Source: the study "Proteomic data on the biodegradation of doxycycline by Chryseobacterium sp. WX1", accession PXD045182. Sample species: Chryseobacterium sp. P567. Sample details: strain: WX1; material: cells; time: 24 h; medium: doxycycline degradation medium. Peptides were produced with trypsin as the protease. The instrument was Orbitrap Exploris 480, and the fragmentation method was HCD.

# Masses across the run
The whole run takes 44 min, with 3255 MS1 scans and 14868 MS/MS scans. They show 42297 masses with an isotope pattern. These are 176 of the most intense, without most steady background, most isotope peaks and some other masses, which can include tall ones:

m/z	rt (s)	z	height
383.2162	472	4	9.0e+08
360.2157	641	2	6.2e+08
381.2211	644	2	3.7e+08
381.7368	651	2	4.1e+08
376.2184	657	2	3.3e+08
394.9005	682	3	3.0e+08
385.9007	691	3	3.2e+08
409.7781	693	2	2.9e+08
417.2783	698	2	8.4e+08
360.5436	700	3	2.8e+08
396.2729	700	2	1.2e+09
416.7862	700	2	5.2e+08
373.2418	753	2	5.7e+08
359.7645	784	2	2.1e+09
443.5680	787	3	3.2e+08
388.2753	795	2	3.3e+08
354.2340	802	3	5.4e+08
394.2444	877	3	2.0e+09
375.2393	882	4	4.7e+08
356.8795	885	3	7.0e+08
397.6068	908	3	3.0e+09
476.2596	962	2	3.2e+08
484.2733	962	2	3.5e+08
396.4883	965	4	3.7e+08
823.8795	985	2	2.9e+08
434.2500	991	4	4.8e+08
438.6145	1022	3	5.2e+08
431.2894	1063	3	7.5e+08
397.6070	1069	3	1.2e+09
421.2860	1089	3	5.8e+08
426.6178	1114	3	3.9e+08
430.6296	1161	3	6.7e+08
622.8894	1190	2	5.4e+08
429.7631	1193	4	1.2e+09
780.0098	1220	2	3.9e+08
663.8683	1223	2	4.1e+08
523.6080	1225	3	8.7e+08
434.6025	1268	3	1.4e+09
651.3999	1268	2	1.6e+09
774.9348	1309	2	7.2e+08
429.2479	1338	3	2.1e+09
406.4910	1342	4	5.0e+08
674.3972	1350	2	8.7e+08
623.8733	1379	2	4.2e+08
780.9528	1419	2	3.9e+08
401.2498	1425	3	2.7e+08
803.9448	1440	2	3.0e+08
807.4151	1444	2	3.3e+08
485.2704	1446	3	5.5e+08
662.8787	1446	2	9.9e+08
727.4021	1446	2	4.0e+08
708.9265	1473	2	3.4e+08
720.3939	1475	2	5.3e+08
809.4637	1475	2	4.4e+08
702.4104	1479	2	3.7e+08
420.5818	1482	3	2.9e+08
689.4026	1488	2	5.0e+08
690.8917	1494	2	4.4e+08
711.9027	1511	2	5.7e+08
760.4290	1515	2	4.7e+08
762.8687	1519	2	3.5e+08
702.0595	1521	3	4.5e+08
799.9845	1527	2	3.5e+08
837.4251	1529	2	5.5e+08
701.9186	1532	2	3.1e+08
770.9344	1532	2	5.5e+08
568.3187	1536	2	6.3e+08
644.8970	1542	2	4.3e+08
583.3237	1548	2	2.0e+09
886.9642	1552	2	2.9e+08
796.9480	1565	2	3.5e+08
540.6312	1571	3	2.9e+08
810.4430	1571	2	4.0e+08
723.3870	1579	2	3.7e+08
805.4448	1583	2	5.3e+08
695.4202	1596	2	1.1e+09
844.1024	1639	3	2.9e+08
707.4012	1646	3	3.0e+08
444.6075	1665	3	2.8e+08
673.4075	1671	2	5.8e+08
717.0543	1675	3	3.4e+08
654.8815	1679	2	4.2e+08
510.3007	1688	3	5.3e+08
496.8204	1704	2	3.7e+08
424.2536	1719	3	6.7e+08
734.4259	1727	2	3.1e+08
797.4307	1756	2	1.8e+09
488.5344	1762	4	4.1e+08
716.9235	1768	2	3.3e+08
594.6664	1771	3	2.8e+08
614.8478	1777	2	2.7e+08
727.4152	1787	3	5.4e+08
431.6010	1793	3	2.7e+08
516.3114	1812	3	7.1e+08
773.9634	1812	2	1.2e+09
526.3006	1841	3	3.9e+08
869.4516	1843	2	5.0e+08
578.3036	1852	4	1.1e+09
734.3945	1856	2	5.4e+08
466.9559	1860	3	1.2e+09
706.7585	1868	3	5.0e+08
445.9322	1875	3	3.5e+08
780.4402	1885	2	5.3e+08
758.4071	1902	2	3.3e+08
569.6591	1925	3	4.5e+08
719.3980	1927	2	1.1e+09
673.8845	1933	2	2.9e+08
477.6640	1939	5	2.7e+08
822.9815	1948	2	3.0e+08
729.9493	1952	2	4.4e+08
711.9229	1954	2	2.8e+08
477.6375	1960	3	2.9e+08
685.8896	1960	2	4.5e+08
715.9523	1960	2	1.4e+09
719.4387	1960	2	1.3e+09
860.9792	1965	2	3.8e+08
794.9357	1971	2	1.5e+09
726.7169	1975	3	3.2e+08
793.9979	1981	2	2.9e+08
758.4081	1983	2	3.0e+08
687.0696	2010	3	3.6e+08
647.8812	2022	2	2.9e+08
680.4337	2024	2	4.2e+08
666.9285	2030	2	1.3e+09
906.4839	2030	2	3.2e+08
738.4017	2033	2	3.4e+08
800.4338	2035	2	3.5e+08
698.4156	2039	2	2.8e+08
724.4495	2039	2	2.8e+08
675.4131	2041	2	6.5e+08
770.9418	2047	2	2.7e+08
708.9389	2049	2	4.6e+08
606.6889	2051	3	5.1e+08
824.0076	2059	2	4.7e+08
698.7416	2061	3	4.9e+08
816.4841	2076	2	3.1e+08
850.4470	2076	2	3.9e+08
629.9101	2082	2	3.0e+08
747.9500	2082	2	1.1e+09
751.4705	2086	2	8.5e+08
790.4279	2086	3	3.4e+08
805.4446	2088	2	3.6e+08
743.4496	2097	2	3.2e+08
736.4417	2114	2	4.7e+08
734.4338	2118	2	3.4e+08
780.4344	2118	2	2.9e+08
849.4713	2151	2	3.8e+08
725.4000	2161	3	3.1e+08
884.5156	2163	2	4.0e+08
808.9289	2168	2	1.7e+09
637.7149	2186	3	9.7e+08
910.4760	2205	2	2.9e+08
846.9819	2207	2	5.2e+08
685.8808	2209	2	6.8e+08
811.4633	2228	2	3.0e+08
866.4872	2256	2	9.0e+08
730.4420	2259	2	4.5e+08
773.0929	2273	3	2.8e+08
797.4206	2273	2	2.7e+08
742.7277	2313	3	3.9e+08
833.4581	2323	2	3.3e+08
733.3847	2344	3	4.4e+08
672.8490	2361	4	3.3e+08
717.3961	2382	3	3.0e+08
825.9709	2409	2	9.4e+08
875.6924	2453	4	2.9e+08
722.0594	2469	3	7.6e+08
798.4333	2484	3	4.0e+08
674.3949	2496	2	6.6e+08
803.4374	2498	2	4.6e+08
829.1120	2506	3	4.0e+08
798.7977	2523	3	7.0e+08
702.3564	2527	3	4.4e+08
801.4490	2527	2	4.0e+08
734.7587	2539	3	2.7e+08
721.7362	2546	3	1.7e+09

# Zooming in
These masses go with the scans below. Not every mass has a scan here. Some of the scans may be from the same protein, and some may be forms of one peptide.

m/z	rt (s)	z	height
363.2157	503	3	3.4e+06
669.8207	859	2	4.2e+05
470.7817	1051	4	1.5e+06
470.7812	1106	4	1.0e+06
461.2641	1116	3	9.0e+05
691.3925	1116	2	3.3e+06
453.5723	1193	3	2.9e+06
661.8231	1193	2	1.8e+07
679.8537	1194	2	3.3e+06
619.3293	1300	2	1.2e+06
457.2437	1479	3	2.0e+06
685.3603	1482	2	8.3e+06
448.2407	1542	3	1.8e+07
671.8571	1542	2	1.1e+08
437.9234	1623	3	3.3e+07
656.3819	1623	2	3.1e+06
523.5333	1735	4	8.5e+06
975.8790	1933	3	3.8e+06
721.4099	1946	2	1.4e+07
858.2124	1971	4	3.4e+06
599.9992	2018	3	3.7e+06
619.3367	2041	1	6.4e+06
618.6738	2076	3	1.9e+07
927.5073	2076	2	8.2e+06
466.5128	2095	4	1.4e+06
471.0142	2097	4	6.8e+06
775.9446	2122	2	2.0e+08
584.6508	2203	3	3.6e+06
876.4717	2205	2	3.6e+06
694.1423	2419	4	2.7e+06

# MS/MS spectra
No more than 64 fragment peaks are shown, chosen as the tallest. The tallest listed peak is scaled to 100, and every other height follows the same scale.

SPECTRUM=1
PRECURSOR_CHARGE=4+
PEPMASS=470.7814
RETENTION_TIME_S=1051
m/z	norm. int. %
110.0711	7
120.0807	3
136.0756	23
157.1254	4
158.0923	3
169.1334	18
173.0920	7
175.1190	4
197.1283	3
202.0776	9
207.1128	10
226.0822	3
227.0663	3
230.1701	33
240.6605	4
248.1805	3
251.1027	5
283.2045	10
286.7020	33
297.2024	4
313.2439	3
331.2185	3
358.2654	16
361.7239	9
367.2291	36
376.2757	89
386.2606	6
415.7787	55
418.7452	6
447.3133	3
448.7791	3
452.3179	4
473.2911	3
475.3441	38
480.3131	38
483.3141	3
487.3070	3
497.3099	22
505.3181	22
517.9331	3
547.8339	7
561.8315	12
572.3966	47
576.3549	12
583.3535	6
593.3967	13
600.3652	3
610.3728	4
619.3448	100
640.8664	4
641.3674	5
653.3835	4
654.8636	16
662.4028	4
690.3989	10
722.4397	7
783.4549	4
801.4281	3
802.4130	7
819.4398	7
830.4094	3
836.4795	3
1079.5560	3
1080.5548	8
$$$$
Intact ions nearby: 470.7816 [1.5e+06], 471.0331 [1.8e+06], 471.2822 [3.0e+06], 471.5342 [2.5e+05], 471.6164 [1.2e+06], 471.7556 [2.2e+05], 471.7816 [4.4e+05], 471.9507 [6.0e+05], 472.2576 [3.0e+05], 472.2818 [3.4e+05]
Hits:
1. [TMT6plex]-KK[TMT6plex]DYEDAPVK[TMT6plex] - fairly high
Explained peaks: immonium Y (136.0756), int PV-CO (169.1334), int PV (197.1283), cleaved tag (230.1701), y(3)++ (286.7020), b(1) (358.2654), y(1) (376.2757), b(3)++ (415.7787), int K[TMT6plex]D (473.2911), y(2) (475.3441), b(4)++ (497.3099), b(5)++ (561.8315), y(3) (572.3966), b(6)++ (619.3448), b(7)++ (654.8636)

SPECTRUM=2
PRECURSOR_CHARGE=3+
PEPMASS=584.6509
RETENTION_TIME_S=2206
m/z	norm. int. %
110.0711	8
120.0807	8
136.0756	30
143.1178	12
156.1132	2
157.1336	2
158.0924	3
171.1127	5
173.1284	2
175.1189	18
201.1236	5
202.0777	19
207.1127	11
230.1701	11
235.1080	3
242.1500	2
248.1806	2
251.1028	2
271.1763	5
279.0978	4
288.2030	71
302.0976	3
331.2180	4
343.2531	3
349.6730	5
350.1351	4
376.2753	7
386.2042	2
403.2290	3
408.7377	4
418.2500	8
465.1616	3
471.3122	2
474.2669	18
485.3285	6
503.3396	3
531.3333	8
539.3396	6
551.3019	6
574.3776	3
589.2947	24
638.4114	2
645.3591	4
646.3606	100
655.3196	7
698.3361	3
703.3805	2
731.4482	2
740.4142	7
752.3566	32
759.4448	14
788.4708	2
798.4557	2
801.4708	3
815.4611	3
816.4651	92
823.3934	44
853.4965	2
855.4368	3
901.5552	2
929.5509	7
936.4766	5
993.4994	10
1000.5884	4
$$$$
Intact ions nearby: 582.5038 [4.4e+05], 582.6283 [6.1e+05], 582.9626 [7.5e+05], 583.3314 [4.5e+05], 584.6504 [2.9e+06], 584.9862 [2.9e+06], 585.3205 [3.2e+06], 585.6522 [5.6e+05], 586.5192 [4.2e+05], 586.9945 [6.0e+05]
Hits:
1. [TMT6plex]-TSLDIGIAYDADLR - high
Explained peaks: immonium Y (136.0756), int IG-CO (143.1178), y(1)-NH3 (158.0924), int IG (171.1127), int SL-CO (173.1284), y(1) (175.1189), int SL (201.1236), int AY-CO (207.1127), cleaved tag (230.1701), int AY (235.1080), int GIA (242.1500), int YD-CO (251.1028), y(2)-NH3 (271.1763), int YD (279.0978), y(2) (288.2030), int DAD (302.0976), b(1) (331.2180), int AYD (350.1351), y(3)-NH3 (386.2042), y(3) (403.2290), b(2) (418.2500), int YDAD (465.1616), y(4) (474.2669), a(3) (503.3396), b(3) (531.3333), y(5) (589.2947), b(4) (646.3606), a(5) (731.4482), y(6) (752.3566), b(5) (759.4448), a(6) (788.4708), b(6)-H2O (798.4557), b(6) (816.4651), y(7) (823.3934), a(7) (901.5552), b(7) (929.5509), y(8) (936.4766), y(9) (993.4994), b(8) (1000.5884)

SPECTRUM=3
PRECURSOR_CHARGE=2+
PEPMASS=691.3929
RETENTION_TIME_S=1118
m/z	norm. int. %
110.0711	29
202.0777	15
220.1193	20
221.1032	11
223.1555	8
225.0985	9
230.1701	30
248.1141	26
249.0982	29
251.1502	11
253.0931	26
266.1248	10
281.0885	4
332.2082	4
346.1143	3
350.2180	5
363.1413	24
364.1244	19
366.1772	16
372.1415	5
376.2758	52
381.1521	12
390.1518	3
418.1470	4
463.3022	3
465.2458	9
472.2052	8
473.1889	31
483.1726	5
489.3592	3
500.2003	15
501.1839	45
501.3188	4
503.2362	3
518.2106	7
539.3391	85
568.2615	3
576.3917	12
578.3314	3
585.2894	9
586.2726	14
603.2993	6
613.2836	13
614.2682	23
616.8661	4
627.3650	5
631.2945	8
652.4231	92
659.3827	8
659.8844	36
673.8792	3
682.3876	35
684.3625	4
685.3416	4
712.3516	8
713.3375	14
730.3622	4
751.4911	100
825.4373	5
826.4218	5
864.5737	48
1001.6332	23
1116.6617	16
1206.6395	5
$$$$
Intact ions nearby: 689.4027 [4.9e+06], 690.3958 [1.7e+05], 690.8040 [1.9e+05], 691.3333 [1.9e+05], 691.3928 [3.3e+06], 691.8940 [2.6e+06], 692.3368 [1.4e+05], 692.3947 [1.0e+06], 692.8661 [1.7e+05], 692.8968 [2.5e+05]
Hits:
1. QHDHLVIYK[TMT6plex] - high
Explained peaks: immonium H (110.0711), int HL-CO (223.1555), int HD-CO (225.0985), cleaved tag (230.1701), b(2)-H2O (248.1141), b(2)-NH3 (249.0982), int HL (251.1502), int HD (253.0931), b(2) (266.1248), int HLV (350.2180), b(3)-H2O (363.1413), b(3)-NH3 (364.1244), int DHL (366.1772), y(1) (376.2758), b(3) (381.1521), int HDH (390.1518), int HLVI (463.3022), int DHLV (465.2458), b(4)-H2O (500.2003), b(4)-NH3 (501.1839), y(6)++ (501.3188), int HDHL (503.2362), b(4) (518.2106), y(2) (539.3391), a(5) (603.2993), b(5)-H2O (613.2836), b(5)-NH3 (614.2682), y(8)++ (627.3650), b(5) (631.2945), y(3) (652.4231), precursor-H2O++ (682.3876), b(6)-H2O (712.3516), b(6)-NH3 (713.3375), b(6) (730.3622), y(4) (751.4911), b(7)-H2O (825.4373), b(7)-NH3 (826.4218), y(5) (864.5737), y(6) (1001.6332), y(7) (1116.6617)

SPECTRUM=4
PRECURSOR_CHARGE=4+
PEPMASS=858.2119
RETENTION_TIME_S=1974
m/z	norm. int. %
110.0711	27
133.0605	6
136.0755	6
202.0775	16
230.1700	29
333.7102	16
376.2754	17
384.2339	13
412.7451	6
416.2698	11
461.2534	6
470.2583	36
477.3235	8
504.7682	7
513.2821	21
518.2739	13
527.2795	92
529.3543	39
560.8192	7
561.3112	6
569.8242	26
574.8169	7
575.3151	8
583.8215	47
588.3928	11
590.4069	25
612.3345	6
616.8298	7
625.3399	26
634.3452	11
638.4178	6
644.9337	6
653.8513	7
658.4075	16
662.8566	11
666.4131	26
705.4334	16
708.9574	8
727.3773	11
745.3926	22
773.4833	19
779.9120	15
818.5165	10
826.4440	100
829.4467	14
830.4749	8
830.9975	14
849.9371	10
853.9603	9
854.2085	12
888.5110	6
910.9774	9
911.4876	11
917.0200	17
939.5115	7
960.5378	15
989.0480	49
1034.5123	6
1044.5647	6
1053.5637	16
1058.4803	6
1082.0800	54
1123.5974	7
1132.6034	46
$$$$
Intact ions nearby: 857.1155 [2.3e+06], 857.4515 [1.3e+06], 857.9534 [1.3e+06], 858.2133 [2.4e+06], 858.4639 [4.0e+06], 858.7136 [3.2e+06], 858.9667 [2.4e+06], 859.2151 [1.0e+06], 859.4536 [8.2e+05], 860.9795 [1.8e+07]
Hits:
1. [TMT6plex]-SVIHTGDNLTGEGSGDDEQIK[TMT6plex]IDLTK[TMT6plex] - high
Explained peaks: immonium H (110.0711), cleaved tag (230.1700), b(4)++ (333.7102), y(1) (376.2754), b(5)++ (384.2339), b(6)++ (412.7451), b(2) (416.2698), b(7)-H2O++ (461.2534), b(7)++ (470.2583), y(2) (477.3235), b(8)-H2O++ (518.2739), b(8)++ (527.2795), b(3) (529.3543), b(9)-H2O++ (574.8169), b(9)-H2O++ iso1 (575.3151), b(9)++ (583.8215), y(6)++ (588.3928), y(3) (590.4069), b(10)-H2O++ (625.3399), b(10)++ (634.3452), a(4) (638.4178), y(7)++ (644.9337), b(11)-H2O++ (653.8513), b(11)++ (662.8566), b(4) (666.4131), y(4) (705.4334), y(8)++ (708.9574), b(12)++ (727.3773), y(9)++ (773.4833), y(5) (818.5165), y(10)++ (830.9975), precursor-NH3++++ (853.9603), precursor-NH3++++ iso1 (854.2085), y(11)++ (888.5110), y(12)++ (917.0200), b(7) (939.5115), y(13)++ (960.5378), y(14)++ (989.0480), y(15)-H2O++ (1044.5647), y(16)++ (1082.0800), y(17)-H2O++ (1123.5974), y(17)++ (1132.6034)

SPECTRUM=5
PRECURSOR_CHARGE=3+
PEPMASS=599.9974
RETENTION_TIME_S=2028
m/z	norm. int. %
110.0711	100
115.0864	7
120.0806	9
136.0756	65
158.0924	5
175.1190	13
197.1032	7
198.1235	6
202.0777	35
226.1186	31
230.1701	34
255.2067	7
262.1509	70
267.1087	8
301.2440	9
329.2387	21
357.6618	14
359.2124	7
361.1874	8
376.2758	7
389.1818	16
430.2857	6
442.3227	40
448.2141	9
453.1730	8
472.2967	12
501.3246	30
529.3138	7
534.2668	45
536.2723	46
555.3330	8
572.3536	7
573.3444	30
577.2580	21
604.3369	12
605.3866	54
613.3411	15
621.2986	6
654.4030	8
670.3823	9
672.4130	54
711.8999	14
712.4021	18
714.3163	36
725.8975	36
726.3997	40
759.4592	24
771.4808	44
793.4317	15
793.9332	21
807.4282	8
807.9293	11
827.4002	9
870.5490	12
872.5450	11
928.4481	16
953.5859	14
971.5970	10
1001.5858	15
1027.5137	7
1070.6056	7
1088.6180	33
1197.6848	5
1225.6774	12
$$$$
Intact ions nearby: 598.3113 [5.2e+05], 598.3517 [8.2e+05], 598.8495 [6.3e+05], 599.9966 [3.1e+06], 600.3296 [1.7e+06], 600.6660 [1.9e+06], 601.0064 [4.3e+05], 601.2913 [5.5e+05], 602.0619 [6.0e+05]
Hits:
1. [TMT6plex]-EITVVVTIHEADSR - fairly high
Explained peaks: immonium H (110.0711), y(1)-NH3 (158.0924), y(1) (175.1190), cleaved tag (230.1701), y(2) (262.1509), int HE (267.1087), y(6)++ (357.6618), b(1) (359.2124), y(4) (448.2141), int HEAD (453.1730), b(2) (472.2967), b(3)-H2O (555.3330), b(3) (573.3444), y(5) (577.2580), b(4)-H2O (654.4030), b(4) (672.4130), y(6) (714.3163), b(5) (771.4808), y(7) (827.4002), b(6) (870.5490), y(8) (928.4481), b(7)-H2O (953.5859), b(7) (971.5970), y(9) (1027.5137)

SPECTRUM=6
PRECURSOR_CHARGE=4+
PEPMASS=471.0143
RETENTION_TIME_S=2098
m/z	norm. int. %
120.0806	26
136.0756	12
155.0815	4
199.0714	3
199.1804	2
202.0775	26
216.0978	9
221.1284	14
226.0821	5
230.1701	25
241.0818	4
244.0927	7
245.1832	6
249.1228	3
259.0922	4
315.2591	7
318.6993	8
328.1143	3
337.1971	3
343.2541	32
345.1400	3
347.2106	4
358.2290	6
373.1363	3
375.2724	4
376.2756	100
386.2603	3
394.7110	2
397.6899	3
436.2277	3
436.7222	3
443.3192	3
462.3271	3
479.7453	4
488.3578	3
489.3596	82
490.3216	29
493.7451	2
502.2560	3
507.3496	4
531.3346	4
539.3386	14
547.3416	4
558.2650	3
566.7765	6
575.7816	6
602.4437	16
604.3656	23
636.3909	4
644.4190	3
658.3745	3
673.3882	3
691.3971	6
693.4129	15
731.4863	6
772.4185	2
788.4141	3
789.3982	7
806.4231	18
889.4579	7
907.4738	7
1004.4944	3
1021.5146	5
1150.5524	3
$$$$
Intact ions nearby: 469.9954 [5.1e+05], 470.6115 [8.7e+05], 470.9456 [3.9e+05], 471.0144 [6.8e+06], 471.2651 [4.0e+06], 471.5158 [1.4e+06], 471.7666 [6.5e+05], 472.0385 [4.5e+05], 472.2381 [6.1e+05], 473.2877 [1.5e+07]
Hits:
1. [TMT6plex]-IFNSDTNEEILK[TMT6plex] - high
Explained peaks: immonium F (120.0806), int TN (216.0978), int NE-H2O (226.0821), cleaved tag (230.1701), int EE-H2O (241.0818), int NE (244.0927), y(2)++ (245.1832), int EE (259.0922), a(1) (315.2591), b(1) (343.2541), int TNE (345.1400), int NEE (373.1363), y(1) (376.2756), a(2) (462.3271), y(2) (489.3596), b(2) (490.3216), y(3) (602.4437), b(3) (604.3656), b(4)-H2O (673.3882), b(4) (691.3971), y(4) (731.4863), b(5)-H2O (788.4141), b(5)-NH3 (789.3982), b(5) (806.4231), b(6)-H2O (889.4579), b(6) (907.4738), b(7)-NH3 (1004.4944), b(7) (1021.5146), b(8) (1150.5524)

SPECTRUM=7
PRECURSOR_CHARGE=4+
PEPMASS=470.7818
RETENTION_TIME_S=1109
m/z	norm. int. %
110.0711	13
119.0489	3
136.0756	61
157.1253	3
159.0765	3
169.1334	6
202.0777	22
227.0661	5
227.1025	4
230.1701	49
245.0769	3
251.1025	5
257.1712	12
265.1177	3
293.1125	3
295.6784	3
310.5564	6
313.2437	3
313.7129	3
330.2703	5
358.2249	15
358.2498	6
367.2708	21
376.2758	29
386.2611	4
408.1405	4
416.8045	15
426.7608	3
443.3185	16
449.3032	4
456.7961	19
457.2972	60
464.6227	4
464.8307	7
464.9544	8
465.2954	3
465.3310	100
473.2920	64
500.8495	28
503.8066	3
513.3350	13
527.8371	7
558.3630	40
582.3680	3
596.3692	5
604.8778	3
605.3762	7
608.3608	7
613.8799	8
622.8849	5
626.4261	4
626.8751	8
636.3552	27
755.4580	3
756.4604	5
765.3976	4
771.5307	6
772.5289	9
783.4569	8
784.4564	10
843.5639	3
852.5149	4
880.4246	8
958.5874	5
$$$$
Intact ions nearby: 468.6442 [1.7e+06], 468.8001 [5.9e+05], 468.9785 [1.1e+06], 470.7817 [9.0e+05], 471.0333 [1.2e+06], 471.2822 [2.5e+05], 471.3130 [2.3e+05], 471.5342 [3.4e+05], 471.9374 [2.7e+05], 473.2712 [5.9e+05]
Hits:
1. K[TMT6plex]DYEDAPVK[TMT6plex]K[TMT6plex] - high
Explained peaks: immonium Y (136.0756), int ED-H2O (227.0661), cleaved tag (230.1701), int ED (245.0769), int YE-CO (265.1177), int YE (293.1125), y(4)+++ (310.5564), a(1) (330.2703), y(2)++ (367.2708), y(1) (376.2758), int DYE (408.1405), y(3)++ (416.8045), y(4)++ (465.3310), b(2) (473.2920), y(5)++ (500.8495), y(6)++ (558.3630), a(3) (608.3608), y(7)-H2O++ (613.8799), y(7)++ (622.8849), b(3) (636.3552), b(4) (765.3976), b(5) (880.4246)

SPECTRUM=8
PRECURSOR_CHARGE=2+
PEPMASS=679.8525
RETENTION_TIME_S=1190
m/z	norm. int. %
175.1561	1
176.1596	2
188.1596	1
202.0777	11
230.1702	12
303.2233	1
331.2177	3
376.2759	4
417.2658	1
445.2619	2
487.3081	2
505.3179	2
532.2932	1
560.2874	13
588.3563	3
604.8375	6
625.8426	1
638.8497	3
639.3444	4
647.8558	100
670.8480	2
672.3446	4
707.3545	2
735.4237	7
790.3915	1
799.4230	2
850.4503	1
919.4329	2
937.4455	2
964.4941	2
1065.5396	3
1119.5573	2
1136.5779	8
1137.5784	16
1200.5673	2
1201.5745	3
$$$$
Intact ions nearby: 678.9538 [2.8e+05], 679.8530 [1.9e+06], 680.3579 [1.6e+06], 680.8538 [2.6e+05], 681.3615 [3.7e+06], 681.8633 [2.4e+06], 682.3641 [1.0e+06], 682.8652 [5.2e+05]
Hits:
1. [TMT6plex]-TNDFM[Oxidation]EK[TMT6plex] - high
Explained peaks: cleaved tag (230.1702), a(1) (303.2233), b(1) (331.2177), y(1) (376.2759), a(2) (417.2658), b(2) (445.2619), y(2)-H2O (487.3081), y(2) (505.3179), a(3) (532.2932), b(3) (560.2874), y(3)-CH4SO (588.3563), precursor-CH4SO++ (647.8558), precursor-H2O++ (670.8480), b(4) (707.3545), y(4)-CH4SO (735.4237), b(5)-CH4SO (790.3915), y(4) (799.4230), y(5)-CH4SO (850.4503), b(6)-CH4SO (919.4329), y(6)-CH4SO (964.4941)

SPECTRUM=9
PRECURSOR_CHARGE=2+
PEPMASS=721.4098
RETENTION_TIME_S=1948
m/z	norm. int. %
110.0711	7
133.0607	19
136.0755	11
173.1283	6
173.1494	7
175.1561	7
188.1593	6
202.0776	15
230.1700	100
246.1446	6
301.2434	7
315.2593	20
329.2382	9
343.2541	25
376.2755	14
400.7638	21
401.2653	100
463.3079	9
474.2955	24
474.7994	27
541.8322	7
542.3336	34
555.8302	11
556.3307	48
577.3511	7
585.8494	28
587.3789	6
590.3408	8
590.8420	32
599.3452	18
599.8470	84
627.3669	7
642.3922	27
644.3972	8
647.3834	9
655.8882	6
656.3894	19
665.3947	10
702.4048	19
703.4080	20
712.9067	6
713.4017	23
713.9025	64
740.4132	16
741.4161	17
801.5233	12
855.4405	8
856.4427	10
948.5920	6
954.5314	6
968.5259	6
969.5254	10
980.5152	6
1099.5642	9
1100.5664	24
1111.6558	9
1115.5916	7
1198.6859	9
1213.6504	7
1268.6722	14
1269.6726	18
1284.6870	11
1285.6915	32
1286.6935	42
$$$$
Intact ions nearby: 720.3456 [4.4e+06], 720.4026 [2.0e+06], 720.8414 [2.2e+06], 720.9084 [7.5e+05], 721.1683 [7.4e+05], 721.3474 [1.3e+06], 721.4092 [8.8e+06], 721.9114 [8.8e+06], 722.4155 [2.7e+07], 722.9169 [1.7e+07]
Hits:
1. [TMT6plex]-IMLDYNSK[TMT6plex] - fairly high
Explained peaks: immonium Y (136.0755), cleaved tag (230.1700), a(1) (315.2593), b(1) (343.2541), y(1) (376.2755), y(2) (463.3079), b(2) (474.2955), y(3) (577.3511), b(3) (587.3789), b(4) (702.4048), y(4) (740.4132), y(5) (855.4405), y(6) (968.5259), y(7) (1099.5642)

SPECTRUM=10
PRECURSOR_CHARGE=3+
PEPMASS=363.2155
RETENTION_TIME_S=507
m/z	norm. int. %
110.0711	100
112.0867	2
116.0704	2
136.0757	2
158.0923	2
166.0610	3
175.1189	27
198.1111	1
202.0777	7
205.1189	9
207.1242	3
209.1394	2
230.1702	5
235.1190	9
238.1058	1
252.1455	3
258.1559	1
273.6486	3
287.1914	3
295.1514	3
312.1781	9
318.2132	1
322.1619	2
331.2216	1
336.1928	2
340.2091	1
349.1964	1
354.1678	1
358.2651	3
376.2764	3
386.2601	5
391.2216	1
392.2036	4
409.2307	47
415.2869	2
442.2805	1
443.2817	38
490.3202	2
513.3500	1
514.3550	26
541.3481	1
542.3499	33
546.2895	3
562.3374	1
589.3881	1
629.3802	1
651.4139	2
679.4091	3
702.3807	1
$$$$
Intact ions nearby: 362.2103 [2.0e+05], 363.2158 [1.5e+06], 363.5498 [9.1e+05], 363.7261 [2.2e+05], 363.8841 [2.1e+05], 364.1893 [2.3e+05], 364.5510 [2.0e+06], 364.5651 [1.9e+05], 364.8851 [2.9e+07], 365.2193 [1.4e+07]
Hits:
1. [TMT6plex]-GVGVHPHR - high
Explained peaks: immonium H (110.0711), immonium R-NH3 (112.0867), y(1)-NH3 (158.0923), y(1) (175.1189), y(3)++ (205.1189), int HP-CO (207.1242), cleaved tag (230.1702), int HP (235.1190), y(4)++ (273.6486), b(1) (287.1914), y(2)-NH3 (295.1514), y(2) (312.1781), b(5)++ (340.2091), a(2) (358.2651), b(2) (386.2601), y(3)-H2O (391.2216), y(3)-NH3 (392.2036), y(3) (409.2307), a(3) (415.2869), b(3) (443.2817), a(4) (514.3550), b(4) (542.3499), y(4) (546.2895), a(5) (651.4139), b(5) (679.4091), y(6) (702.3807)

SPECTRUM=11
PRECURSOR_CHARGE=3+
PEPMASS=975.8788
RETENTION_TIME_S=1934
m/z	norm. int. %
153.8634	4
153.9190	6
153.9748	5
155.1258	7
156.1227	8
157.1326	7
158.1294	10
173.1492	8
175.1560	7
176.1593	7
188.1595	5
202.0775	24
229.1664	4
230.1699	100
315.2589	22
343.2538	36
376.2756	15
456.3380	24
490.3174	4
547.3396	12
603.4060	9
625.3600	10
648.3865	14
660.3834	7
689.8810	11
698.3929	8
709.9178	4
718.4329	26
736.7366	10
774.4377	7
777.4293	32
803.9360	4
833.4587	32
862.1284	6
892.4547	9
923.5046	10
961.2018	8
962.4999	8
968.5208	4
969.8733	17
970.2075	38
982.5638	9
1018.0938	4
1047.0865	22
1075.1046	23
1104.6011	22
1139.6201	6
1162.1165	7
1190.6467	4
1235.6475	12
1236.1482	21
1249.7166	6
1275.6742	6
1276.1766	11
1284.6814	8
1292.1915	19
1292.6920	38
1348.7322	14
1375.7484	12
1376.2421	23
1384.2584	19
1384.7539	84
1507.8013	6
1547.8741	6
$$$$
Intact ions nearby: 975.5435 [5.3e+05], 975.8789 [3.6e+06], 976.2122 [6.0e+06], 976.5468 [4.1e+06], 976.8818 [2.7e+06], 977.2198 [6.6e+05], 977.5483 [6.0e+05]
Hits: unidentified

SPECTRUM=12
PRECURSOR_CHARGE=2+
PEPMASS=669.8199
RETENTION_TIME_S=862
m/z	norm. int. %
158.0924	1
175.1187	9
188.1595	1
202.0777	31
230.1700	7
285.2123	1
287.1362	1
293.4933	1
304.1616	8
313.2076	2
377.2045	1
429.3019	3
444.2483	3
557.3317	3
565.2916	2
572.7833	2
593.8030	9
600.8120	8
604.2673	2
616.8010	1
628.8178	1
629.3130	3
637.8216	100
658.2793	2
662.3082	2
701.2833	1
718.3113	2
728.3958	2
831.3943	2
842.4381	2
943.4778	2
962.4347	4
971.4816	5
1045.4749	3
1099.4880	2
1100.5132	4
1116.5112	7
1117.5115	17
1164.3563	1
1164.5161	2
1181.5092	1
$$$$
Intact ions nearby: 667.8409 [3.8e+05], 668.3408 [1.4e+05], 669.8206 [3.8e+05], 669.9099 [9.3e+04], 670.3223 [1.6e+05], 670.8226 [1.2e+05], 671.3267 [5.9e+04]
Hits:
1. [TMT6plex]-M[Oxidation]MINGNEER - fairly high
Explained peaks: y(1)-NH3 (158.0924), y(1) (175.1187), cleaved tag (230.1700), y(2)-NH3 (287.1362), y(2) (304.1616), b(1) (377.2045), b(2)-CH4SO (444.2483), b(3)-CH4SO (557.3317), y(5) (604.2673), precursor-CH4SO++ (637.8216), y(6)-NH3 (701.2833), y(6) (718.3113), b(5)-CH4SO (728.3958), y(7) (831.3943), b(6)-CH4SO (842.4381), y(8) (962.4347), b(7)-CH4SO (971.4816), b(8) (1164.5161)

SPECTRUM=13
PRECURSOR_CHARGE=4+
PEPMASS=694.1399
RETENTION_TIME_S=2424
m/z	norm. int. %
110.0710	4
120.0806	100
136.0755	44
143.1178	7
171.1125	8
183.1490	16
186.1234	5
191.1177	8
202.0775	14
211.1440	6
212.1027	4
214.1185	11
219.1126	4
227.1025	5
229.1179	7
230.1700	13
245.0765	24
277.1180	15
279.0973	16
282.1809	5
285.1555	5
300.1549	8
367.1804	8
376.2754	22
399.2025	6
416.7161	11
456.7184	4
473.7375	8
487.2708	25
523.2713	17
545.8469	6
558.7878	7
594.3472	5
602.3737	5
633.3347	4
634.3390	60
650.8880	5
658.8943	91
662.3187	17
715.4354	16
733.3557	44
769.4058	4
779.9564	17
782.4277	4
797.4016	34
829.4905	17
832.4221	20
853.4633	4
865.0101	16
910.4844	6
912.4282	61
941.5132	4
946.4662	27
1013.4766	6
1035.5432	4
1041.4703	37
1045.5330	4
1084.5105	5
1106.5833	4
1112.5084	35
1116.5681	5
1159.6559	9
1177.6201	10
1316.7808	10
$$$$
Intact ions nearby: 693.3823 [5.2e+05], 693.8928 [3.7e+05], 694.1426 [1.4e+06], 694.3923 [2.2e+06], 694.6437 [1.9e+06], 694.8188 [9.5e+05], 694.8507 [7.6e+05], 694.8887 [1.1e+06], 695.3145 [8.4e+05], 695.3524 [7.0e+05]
Hits:
1. [TMT6plex]-DTSEAVNVAVEIPEELK[TMT6plex]DK[TMT6plex] - high
Explained peaks: cleaved tag (230.1700), int AVN (285.1555), int EAV (300.1549), y(1) (376.2754), y(5)++ (545.8469), y(7)++ (658.8943), b(4) (662.3187), y(8)++ (715.4354), b(5) (733.3557), y(9)++ (779.9564), y(10)++ (829.4905), b(6) (832.4221), y(11)++ (865.0101), int PEELK[TMT6plex]D (941.5132), b(7) (946.4662), b(8) (1045.5330), b(9) (1116.5681), y(7) (1316.7808)

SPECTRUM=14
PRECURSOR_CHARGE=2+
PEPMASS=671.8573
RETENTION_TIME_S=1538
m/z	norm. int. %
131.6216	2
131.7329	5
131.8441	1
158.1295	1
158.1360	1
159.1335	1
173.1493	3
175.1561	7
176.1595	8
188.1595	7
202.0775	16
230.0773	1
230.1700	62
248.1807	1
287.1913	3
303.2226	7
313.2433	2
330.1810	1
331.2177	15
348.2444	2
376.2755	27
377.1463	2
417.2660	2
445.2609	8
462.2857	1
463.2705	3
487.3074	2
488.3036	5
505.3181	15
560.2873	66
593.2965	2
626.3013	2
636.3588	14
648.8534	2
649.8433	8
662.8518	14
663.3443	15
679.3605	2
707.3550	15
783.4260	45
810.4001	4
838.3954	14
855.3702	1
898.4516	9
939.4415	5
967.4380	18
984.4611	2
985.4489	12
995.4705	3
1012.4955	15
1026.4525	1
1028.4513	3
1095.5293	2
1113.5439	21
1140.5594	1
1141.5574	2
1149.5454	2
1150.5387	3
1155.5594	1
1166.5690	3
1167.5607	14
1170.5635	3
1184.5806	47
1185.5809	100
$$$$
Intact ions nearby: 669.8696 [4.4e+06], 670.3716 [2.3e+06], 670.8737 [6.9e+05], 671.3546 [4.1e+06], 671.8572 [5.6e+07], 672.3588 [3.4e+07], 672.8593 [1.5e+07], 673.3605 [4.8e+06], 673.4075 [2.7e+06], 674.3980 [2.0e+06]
Compared with scan 8, the neutral mass is about 15.99 Da lighter. The peaks in common include that scan's b(1), b(2), b(3), b(4), y(1) and y(2). Shifted by that mass: scan 8's y(4) to 783.4260.
Hits:
1. [TMT6plex]-TNDFMEK[TMT6plex] - high
Explained peaks: int ND (230.0773), cleaved tag (230.1700), a(1) (303.2226), b(1) (331.2177), y(1) (376.2755), int NDF (377.1463), a(2) (417.2660), b(2) (445.2609), y(2)-H2O (487.3074), y(2) (505.3181), b(3) (560.2873), y(3) (636.3588), precursor-H2O++ (662.8518), precursor-NH3++ (663.3443), a(4) (679.3605), b(4) (707.3550), y(4) (783.4260), a(5) (810.4001), b(5) (838.3954), y(5) (898.4516), a(6) (939.4415), b(6) (967.4380), y(6)-NH3 (995.4705), y(6) (1012.4955)

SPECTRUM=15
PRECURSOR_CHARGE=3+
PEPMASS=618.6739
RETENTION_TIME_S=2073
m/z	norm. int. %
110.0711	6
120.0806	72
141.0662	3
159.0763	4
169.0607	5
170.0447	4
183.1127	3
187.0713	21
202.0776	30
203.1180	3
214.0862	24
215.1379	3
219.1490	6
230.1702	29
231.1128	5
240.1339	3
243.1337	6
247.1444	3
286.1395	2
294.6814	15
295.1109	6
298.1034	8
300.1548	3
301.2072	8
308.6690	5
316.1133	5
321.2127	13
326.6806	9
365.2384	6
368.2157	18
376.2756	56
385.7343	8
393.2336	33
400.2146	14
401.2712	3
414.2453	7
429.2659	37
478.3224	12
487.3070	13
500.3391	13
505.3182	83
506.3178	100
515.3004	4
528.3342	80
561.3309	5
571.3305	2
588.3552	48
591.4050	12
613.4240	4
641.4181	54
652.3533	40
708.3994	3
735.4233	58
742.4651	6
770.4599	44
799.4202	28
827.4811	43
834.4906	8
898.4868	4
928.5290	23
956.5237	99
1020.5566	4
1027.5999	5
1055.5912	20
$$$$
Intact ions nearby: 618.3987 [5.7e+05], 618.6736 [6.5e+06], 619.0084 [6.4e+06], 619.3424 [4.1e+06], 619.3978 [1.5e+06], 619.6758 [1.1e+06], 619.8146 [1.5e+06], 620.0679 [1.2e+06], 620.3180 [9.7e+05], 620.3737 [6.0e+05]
Hits:
1. [TMT6plex]-AQVLEGEVFM[Oxidation]EK[TMT6plex] - high
Explained peaks: immonium F (120.0806), int EG-CO (159.0763), int EG-H2O (169.0607), int EG (187.0713), int LE-CO (215.1379), int VF-CO (219.1490), cleaved tag (230.1702), int LE (243.1337), int VF (247.1444), int GEV (286.1395), y(3)-CH4SO++ (294.6814), int FM[Oxidation] (295.1109), int EGE-H2O (298.1034), int LEG (300.1548), b(1) (301.2072), int EGE (316.1133), y(3)++ (326.6806), y(4)-CH4SO++ (368.2157), y(1) (376.2756), y(4)++ (400.2146), a(2) (401.2712), b(2) (429.2659), y(2)-H2O (487.3070), a(3) (500.3391), y(2) (505.3182), b(3) (528.3342), y(3)-CH4SO (588.3552), a(4) (613.4240), b(4) (641.4181), y(3) (652.3533), y(4)-CH4SO (735.4233), a(5) (742.4651), b(5) (770.4599), y(4) (799.4202), b(6) (827.4811), y(5)-CH4SO (834.4906), y(5) (898.4868), a(7) (928.5290), b(7) (956.5237), y(7)-CH4SO (1020.5566), a(8) (1027.5999), b(8) (1055.5912)

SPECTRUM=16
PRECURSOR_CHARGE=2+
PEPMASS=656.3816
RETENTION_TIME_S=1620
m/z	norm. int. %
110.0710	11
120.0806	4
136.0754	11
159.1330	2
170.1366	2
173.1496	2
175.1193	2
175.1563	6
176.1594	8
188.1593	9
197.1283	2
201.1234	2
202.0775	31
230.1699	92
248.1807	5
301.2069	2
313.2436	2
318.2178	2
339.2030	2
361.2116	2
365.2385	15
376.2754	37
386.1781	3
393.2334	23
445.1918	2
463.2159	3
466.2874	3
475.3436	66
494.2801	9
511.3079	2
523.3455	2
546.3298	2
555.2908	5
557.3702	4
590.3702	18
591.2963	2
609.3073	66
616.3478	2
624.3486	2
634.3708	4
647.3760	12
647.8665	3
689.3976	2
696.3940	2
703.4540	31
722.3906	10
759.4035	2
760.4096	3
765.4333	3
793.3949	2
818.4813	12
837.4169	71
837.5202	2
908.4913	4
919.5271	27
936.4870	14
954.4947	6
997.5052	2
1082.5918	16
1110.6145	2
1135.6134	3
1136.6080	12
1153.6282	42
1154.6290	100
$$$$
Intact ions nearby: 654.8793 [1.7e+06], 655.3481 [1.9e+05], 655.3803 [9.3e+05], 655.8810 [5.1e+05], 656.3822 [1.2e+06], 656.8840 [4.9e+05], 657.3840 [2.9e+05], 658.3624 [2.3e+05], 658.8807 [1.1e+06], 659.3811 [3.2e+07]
Hits:
1. [TMT6plex]-YTDIDVK[TMT6plex] - high
Explained peaks: immonium Y (136.0754), cleaved tag (230.1699), a(1) (365.2385), y(1) (376.2754), b(1) (393.2334), int TDID (445.1918), a(2) (466.2874), y(2) (475.3436), b(2) (494.2801), y(3) (590.3702), b(3)-H2O (591.2963), b(3) (609.3073), precursor-H2O++ (647.3760), precursor-NH3++ (647.8665), y(4) (703.4540), b(4) (722.3906), y(5) (818.4813), b(5) (837.4169), a(6) (908.4913), y(6) (919.5271), b(6) (936.4870)

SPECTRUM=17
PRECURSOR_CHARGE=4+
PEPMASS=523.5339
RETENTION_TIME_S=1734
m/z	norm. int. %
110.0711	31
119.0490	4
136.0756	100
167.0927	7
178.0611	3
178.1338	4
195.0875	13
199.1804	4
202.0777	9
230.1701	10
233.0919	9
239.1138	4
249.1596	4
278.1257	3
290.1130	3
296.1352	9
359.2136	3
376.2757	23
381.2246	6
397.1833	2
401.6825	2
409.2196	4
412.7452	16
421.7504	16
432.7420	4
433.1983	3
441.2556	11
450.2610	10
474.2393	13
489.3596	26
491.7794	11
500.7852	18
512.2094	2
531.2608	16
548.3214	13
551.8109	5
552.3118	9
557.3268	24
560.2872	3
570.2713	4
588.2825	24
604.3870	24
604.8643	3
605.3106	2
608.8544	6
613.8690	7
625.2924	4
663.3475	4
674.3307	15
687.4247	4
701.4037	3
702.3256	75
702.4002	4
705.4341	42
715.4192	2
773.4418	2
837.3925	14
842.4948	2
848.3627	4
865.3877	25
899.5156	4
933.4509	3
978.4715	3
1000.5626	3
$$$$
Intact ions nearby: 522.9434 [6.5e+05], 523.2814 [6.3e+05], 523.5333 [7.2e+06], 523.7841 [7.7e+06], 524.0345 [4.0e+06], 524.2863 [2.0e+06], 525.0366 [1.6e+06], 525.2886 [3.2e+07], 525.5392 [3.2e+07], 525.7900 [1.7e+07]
Hits:
1. [TMT6plex]-EN[Deamidated]GGNYLLTGHTDIK[TMT6plex] - high
Explained peaks: immonium H (110.0711), immonium Y (136.0756), int GH-CO (167.0927), int GH (195.0875), cleaved tag (230.1701), int HT (239.1138), int TGH-H2O (278.1257), int TGH (296.1352), b(1) (359.2136), y(1) (376.2757), int TGHT (397.1833), int LTGH (409.2196), y(5)-H2O++ (412.7452), y(5)++ (421.7504), y(6)-H2O++ (441.2556), y(6)++ (450.2610), b(2) (474.2393), y(2) (489.3596), y(7)-H2O++ (491.7794), y(7)++ (500.7852), b(3) (531.2608), y(8)-H2O++ (548.3214), y(8)++ (557.3268), a(4) (560.2872), b(4)-H2O (570.2713), b(4) (588.2825), y(3) (604.3870), y(9)-H2O++ (604.8643), y(9)++ (613.8690), a(5) (674.3307), y(4)-H2O (687.4247), b(5) (702.3256), y(4) (705.4341), a(6) (837.3925), y(5) (842.4948), b(6)-NH3 (848.3627), b(6) (865.3877), y(6) (899.5156), b(7) (978.4715), y(7) (1000.5626)

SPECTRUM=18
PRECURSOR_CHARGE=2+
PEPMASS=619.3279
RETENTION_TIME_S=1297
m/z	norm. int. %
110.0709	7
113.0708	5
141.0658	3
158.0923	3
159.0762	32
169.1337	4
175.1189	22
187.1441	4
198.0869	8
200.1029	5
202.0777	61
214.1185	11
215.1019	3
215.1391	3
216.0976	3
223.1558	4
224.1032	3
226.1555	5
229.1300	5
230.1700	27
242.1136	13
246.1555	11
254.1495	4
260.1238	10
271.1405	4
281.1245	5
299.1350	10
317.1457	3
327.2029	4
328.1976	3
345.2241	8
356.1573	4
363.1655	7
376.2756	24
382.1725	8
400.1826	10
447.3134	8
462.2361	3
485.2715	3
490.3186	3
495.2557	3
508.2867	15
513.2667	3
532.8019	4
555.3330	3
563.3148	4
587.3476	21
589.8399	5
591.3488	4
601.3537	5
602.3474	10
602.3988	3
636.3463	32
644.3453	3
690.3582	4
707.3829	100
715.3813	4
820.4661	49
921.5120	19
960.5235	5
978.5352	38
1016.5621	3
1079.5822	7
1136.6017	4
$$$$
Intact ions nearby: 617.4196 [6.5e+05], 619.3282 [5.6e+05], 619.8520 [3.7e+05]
Hits: unassigned

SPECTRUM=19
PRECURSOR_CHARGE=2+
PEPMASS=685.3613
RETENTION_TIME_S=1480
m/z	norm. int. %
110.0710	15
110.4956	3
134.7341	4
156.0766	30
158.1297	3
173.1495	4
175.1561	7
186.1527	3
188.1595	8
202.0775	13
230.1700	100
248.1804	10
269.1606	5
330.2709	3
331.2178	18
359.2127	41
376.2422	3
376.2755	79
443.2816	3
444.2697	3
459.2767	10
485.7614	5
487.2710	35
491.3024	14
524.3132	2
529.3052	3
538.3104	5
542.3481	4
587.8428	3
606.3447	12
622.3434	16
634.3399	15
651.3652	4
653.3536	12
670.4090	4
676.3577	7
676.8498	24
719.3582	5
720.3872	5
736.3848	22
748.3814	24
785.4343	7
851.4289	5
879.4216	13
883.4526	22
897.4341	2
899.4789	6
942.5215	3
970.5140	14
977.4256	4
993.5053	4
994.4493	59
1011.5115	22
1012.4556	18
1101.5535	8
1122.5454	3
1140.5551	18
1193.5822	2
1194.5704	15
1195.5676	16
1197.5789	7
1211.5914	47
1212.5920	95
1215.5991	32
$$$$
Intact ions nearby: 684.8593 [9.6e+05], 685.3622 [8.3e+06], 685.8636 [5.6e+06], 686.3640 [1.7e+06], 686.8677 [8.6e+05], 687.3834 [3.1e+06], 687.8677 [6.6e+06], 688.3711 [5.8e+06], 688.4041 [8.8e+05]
Hits:
1. [TMT6plex]-EQFNMDK[TMT6plex] - high
Explained peaks: cleaved tag (230.1700), a(1) (331.2178), b(1) (359.2127), y(1) (376.2755), a(2) (459.2767), b(2) (487.2710), y(2) (491.3024), a(3) (606.3447), y(3) (622.3434), b(3) (634.3399), precursor-H2O++ (676.3577), precursor-NH3++ (676.8498), y(4)-NH3 (719.3582), a(4) (720.3872), y(4) (736.3848), b(4) (748.3814), a(5) (851.4289), b(5) (879.4216), y(5) (883.4526), b(6)-NH3 (977.4256), y(6)-H2O (993.5053), b(6) (994.4493), y(6) (1011.5115)

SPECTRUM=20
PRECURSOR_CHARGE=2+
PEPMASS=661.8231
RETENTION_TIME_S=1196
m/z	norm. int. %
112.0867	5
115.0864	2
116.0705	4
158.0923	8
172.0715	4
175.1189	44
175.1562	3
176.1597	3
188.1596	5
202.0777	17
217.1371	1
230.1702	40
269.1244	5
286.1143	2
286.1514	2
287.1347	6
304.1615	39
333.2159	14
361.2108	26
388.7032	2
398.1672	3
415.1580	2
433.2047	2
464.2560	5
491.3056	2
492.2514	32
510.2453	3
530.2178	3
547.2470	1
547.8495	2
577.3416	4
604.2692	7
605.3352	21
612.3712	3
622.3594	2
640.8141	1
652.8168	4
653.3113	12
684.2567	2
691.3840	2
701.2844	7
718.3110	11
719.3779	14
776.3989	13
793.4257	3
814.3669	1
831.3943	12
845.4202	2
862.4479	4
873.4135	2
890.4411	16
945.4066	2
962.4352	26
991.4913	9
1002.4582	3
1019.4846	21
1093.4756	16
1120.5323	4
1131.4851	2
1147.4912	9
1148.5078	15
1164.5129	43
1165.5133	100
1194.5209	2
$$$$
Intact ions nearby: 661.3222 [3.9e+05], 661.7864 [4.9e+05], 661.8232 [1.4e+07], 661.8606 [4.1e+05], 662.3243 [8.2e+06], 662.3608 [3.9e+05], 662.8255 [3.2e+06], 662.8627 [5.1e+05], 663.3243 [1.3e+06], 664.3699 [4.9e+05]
Compared with scan 12, this peptide measures about 15.99 Da lighter. Shared peaks include scan 12's y(1), y(2), y(5), y(6), y(7) and y(8). Moved by the same mass: scan 12's b(1) to 361.2108.
Hits:
1. [TMT6plex]-MMINGNEER - high
Explained peaks: immonium R-NH3 (112.0867), y(1)-NH3 (158.0923), int NG (172.0715), y(1) (175.1189), cleaved tag (230.1702), int NGN (286.1143), y(2)-H2O (286.1514), y(2)-NH3 (287.1347), y(2) (304.1615), a(1) (333.2159), b(1) (361.2108), int NGNE (415.1580), y(3) (433.2047), a(2) (464.2560), b(2) (492.2514), y(4)-NH3 (530.2178), y(4) (547.2470), a(3) (577.3416), y(5) (604.2692), b(3) (605.3352), precursor-H2O++ (652.8168), precursor-NH3++ (653.3113), a(4) (691.3840), y(6)-NH3 (701.2844), y(6) (718.3110), b(4) (719.3779), b(5) (776.3989), y(7)-NH3 (814.3669), y(7) (831.3943), a(6) (862.4479), b(6)-NH3 (873.4135), b(6) (890.4411), y(8)-NH3 (945.4066), y(8) (962.4352), a(7) (991.4913), b(7)-NH3 (1002.4582), b(7) (1019.4846)

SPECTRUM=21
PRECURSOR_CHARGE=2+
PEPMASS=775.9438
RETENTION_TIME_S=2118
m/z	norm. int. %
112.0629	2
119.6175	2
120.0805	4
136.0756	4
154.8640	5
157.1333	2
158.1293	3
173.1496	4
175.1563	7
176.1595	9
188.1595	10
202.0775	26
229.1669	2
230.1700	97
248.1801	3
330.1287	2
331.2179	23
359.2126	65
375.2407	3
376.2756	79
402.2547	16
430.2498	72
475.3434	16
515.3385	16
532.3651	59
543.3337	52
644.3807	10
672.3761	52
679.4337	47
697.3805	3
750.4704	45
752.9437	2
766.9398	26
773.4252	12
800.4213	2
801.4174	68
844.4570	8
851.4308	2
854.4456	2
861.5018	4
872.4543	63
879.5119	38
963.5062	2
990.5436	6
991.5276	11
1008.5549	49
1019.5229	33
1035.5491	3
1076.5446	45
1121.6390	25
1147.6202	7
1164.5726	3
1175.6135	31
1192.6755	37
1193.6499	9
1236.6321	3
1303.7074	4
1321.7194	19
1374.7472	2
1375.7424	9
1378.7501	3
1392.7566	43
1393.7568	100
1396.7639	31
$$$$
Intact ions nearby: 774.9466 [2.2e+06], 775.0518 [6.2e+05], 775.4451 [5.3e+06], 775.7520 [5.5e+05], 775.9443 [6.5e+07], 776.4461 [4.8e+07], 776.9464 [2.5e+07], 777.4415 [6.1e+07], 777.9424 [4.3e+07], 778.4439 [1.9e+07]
Hits:
1. [TMT6plex]-EAIEEAFGVK[TMT6plex] - high
Explained peaks: immonium F (120.0805), cleaved tag (230.1700), int EEA (330.1287), a(1) (331.2179), b(1) (359.2126), y(1) (376.2756), a(2) (402.2547), b(2) (430.2498), y(2) (475.3434), a(3) (515.3385), y(3) (532.3651), b(3) (543.3337), a(4) (644.3807), b(4) (672.3761), y(4) (679.4337), y(5) (750.4704), precursor-H2O++ (766.9398), a(5) (773.4252), b(5) (801.4174), a(6) (844.4570), b(6)-H2O (854.4456), y(6)-H2O (861.5018), b(6) (872.4543), y(6) (879.5119), y(7)-H2O (990.5436), y(7)-NH3 (991.5276), y(7) (1008.5549), b(7) (1019.5229), b(8) (1076.5446), y(8) (1121.6390), a(9) (1147.6202), b(9) (1175.6135), y(9) (1192.6755)

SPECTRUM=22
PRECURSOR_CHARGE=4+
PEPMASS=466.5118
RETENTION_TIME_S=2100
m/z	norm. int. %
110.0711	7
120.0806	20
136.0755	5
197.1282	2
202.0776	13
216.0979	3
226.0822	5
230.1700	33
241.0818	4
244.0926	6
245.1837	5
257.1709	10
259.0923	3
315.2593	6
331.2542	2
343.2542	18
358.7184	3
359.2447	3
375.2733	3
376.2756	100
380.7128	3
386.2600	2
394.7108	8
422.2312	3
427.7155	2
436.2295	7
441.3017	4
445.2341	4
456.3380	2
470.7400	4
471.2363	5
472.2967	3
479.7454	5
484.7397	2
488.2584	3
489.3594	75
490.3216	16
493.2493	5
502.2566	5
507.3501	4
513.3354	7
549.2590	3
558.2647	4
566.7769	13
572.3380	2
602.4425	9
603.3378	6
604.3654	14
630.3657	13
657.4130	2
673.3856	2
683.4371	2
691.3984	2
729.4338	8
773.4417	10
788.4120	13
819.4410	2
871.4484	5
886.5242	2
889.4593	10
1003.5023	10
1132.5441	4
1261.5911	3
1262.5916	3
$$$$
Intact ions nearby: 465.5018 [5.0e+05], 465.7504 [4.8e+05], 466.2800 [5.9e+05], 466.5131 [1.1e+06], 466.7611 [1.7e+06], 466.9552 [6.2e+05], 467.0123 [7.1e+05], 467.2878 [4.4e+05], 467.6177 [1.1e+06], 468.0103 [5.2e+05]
Compared with scan 6, the neutral mass is about 18.01 Da lighter. Shared peaks include that scan's b(1), b(2), b(3), b(4), y(1), y(2), y(2)++ and y(3). Moved by the same mass: scan 6's b(5) to 788.4120, b(6) to 889.4593, b(7) to 1003.5023, b(8) to 1132.5441.
Hits:
1. [TMT6plex]-IFNSD[Dehydrated]TNEEILK[TMT6plex] - medium
2. [TMT6plex]-IFNS[Dehydrated]DTNEEILK[TMT6plex] - very low
3. [TMT6plex]-IFNSDT[Dehydrated]NEEILK[TMT6plex] - very low
The site of the modification is ambiguous.
Explained peaks (best match): immonium F (120.0806), int TN (216.0979), int NE-H2O (226.0822), cleaved tag (230.1700), int EE-H2O (241.0818), int NE (244.0926), y(2)++ (245.1837), int EE (259.0923), a(1) (315.2593), b(1) (343.2542), y(1)-NH3 (359.2447), y(1) (376.2756), y(2) (489.3594), b(2) (490.3216), y(3) (602.4425), b(3) (604.3654), b(4)-H2O (673.3856), b(4) (691.3984), b(5) (788.4120), b(6)-H2O (871.4484), b(6) (889.4593), b(7) (1003.5023), b(8) (1132.5441), b(9) (1261.5911), b(9) iso1 (1262.5916)

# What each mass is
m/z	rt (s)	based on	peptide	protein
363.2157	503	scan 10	[TMT6plex]-GVGVHPHR	Pirin family protein (A0A411DQ38)
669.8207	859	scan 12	[TMT6plex]-M[Oxidation]MINGNEER	2Fe-2S iron-sulfur cluster binding domain-containing protein (A0A411DSN3)
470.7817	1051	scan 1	[TMT6plex]-KK[TMT6plex]DYEDAPVK[TMT6plex]	OmpA family protein (A0A411DK54)
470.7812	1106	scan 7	K[TMT6plex]DYEDAPVK[TMT6plex]K[TMT6plex]	OmpA family protein (A0A411DK54)
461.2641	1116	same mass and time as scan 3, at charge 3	QHDHLVIYK[TMT6plex]	Ferric uptake regulation protein (A0A4U8VKR4)
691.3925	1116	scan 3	QHDHLVIYK[TMT6plex]	Ferric uptake regulation protein (A0A4U8VKR4)
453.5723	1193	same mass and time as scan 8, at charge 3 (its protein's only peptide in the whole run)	[TMT6plex]-TNDFM[Oxidation]EK[TMT6plex]	secG (rests on one peptide)
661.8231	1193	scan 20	[TMT6plex]-MMINGNEER	2Fe-2S iron-sulfur cluster binding domain-containing protein (A0A411DSN3)
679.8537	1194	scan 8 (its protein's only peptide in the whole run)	[TMT6plex]-TNDFM[Oxidation]EK[TMT6plex]	secG (rests on one peptide)
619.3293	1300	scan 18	unlabelled	-
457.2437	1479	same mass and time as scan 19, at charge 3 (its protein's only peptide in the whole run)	[TMT6plex]-EQFNMDK[TMT6plex]	Glycosyl hydrolase (A0A411DT65) (rests on one peptide)
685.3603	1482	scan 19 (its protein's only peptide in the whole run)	[TMT6plex]-EQFNMDK[TMT6plex]	Glycosyl hydrolase (A0A411DT65) (rests on one peptide)
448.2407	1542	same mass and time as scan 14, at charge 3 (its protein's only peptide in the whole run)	[TMT6plex]-TNDFMEK[TMT6plex]	secG (rests on one peptide)
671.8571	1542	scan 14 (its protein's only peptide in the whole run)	[TMT6plex]-TNDFMEK[TMT6plex]	secG (rests on one peptide)
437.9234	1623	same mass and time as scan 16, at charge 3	[TMT6plex]-YTDIDVK[TMT6plex]	2Fe-2S iron-sulfur cluster binding domain-containing protein (A0A411DSN3)
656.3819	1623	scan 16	[TMT6plex]-YTDIDVK[TMT6plex]	2Fe-2S iron-sulfur cluster binding domain-containing protein (A0A411DSN3)
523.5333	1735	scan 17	[TMT6plex]-EN[Deamidated]GGNYLLTGHTDIK[TMT6plex]	OmpA family protein (A0A411DK54)
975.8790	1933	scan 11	unlabelled	-
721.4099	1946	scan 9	[TMT6plex]-IMLDYNSK[TMT6plex]	Pirin family protein (A0A411DQ38)
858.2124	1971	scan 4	[TMT6plex]-SVIHTGDNLTGEGSGDDEQIK[TMT6plex]IDLTK[TMT6plex]	TerD family protein (A0A411DPR9)
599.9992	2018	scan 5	[TMT6plex]-EITVVVTIHEADSR	TerD family protein (A0A411DPR9)
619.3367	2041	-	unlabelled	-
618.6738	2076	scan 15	[TMT6plex]-AQVLEGEVFM[Oxidation]EK[TMT6plex]	2Fe-2S iron-sulfur cluster binding domain-containing protein (A0A411DSN3)
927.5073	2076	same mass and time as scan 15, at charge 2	[TMT6plex]-AQVLEGEVFM[Oxidation]EK[TMT6plex]	2Fe-2S iron-sulfur cluster binding domain-containing protein (A0A411DSN3)
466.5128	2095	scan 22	[TMT6plex]-IFNSD[Dehydrated]TNEEILK[TMT6plex] (site uncertain)	TerD family protein (A0A411DPR9)
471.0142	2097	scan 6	[TMT6plex]-IFNSDTNEEILK[TMT6plex]	TerD family protein (A0A411DPR9)
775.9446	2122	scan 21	[TMT6plex]-EAIEEAFGVK[TMT6plex]	Ferric uptake regulation protein (A0A4U8VKR4)
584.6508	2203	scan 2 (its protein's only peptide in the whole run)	[TMT6plex]-TSLDIGIAYDADLR	Mechanosensitive ion channel family protein (A0A411DHZ8) (rests on one peptide)
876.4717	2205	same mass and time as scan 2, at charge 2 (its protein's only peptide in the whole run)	[TMT6plex]-TSLDIGIAYDADLR	Mechanosensitive ion channel family protein (A0A411DHZ8) (rests on one peptide)
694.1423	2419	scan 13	[TMT6plex]-DTSEAVNVAVEIPEELK[TMT6plex]DK[TMT6plex]	2Fe-2S iron-sulfur cluster binding domain-containing protein (A0A411DSN3)

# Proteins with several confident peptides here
- Scans 1, 7 and 17: 3 peptides of OmpA family protein (EU348_05920, A0A411DK54, Chryseobacterium indologenes). These scans cover residues 399-413 and 486-496 of its 508 residues.
- Scans 3 and 21: 2 peptides of Ferric uptake regulation protein (EG352_10795, A0A4U8VKR4, Chryseobacterium indologenes). These scans cover residues 103-111 and 134-143 of its 157 residues.
- Scans 4, 5, 6 and 22: 3 peptides of TerD family protein (EU348_14690, A0A411DPR9, Chryseobacterium indologenes). These scans cover residues 68-93, 100-113 and 127-138 of its 185 residues.
- Scans 9 and 10: 2 peptides of Pirin family protein (EU348_15335, A0A411DQ38, Chryseobacterium indologenes). These scans cover residues 43-50 and 61-68 of its 291 residues.
- Scans 12, 13, 15, 16 and 20: 4 peptides of 2Fe-2S iron-sulfur cluster binding domain-containing protein (EU348_20020, A0A411DSN3, Chryseobacterium indologenes). These scans cover residues 15-33, 46-54, 206-212 and 318-329 of its 361 residues.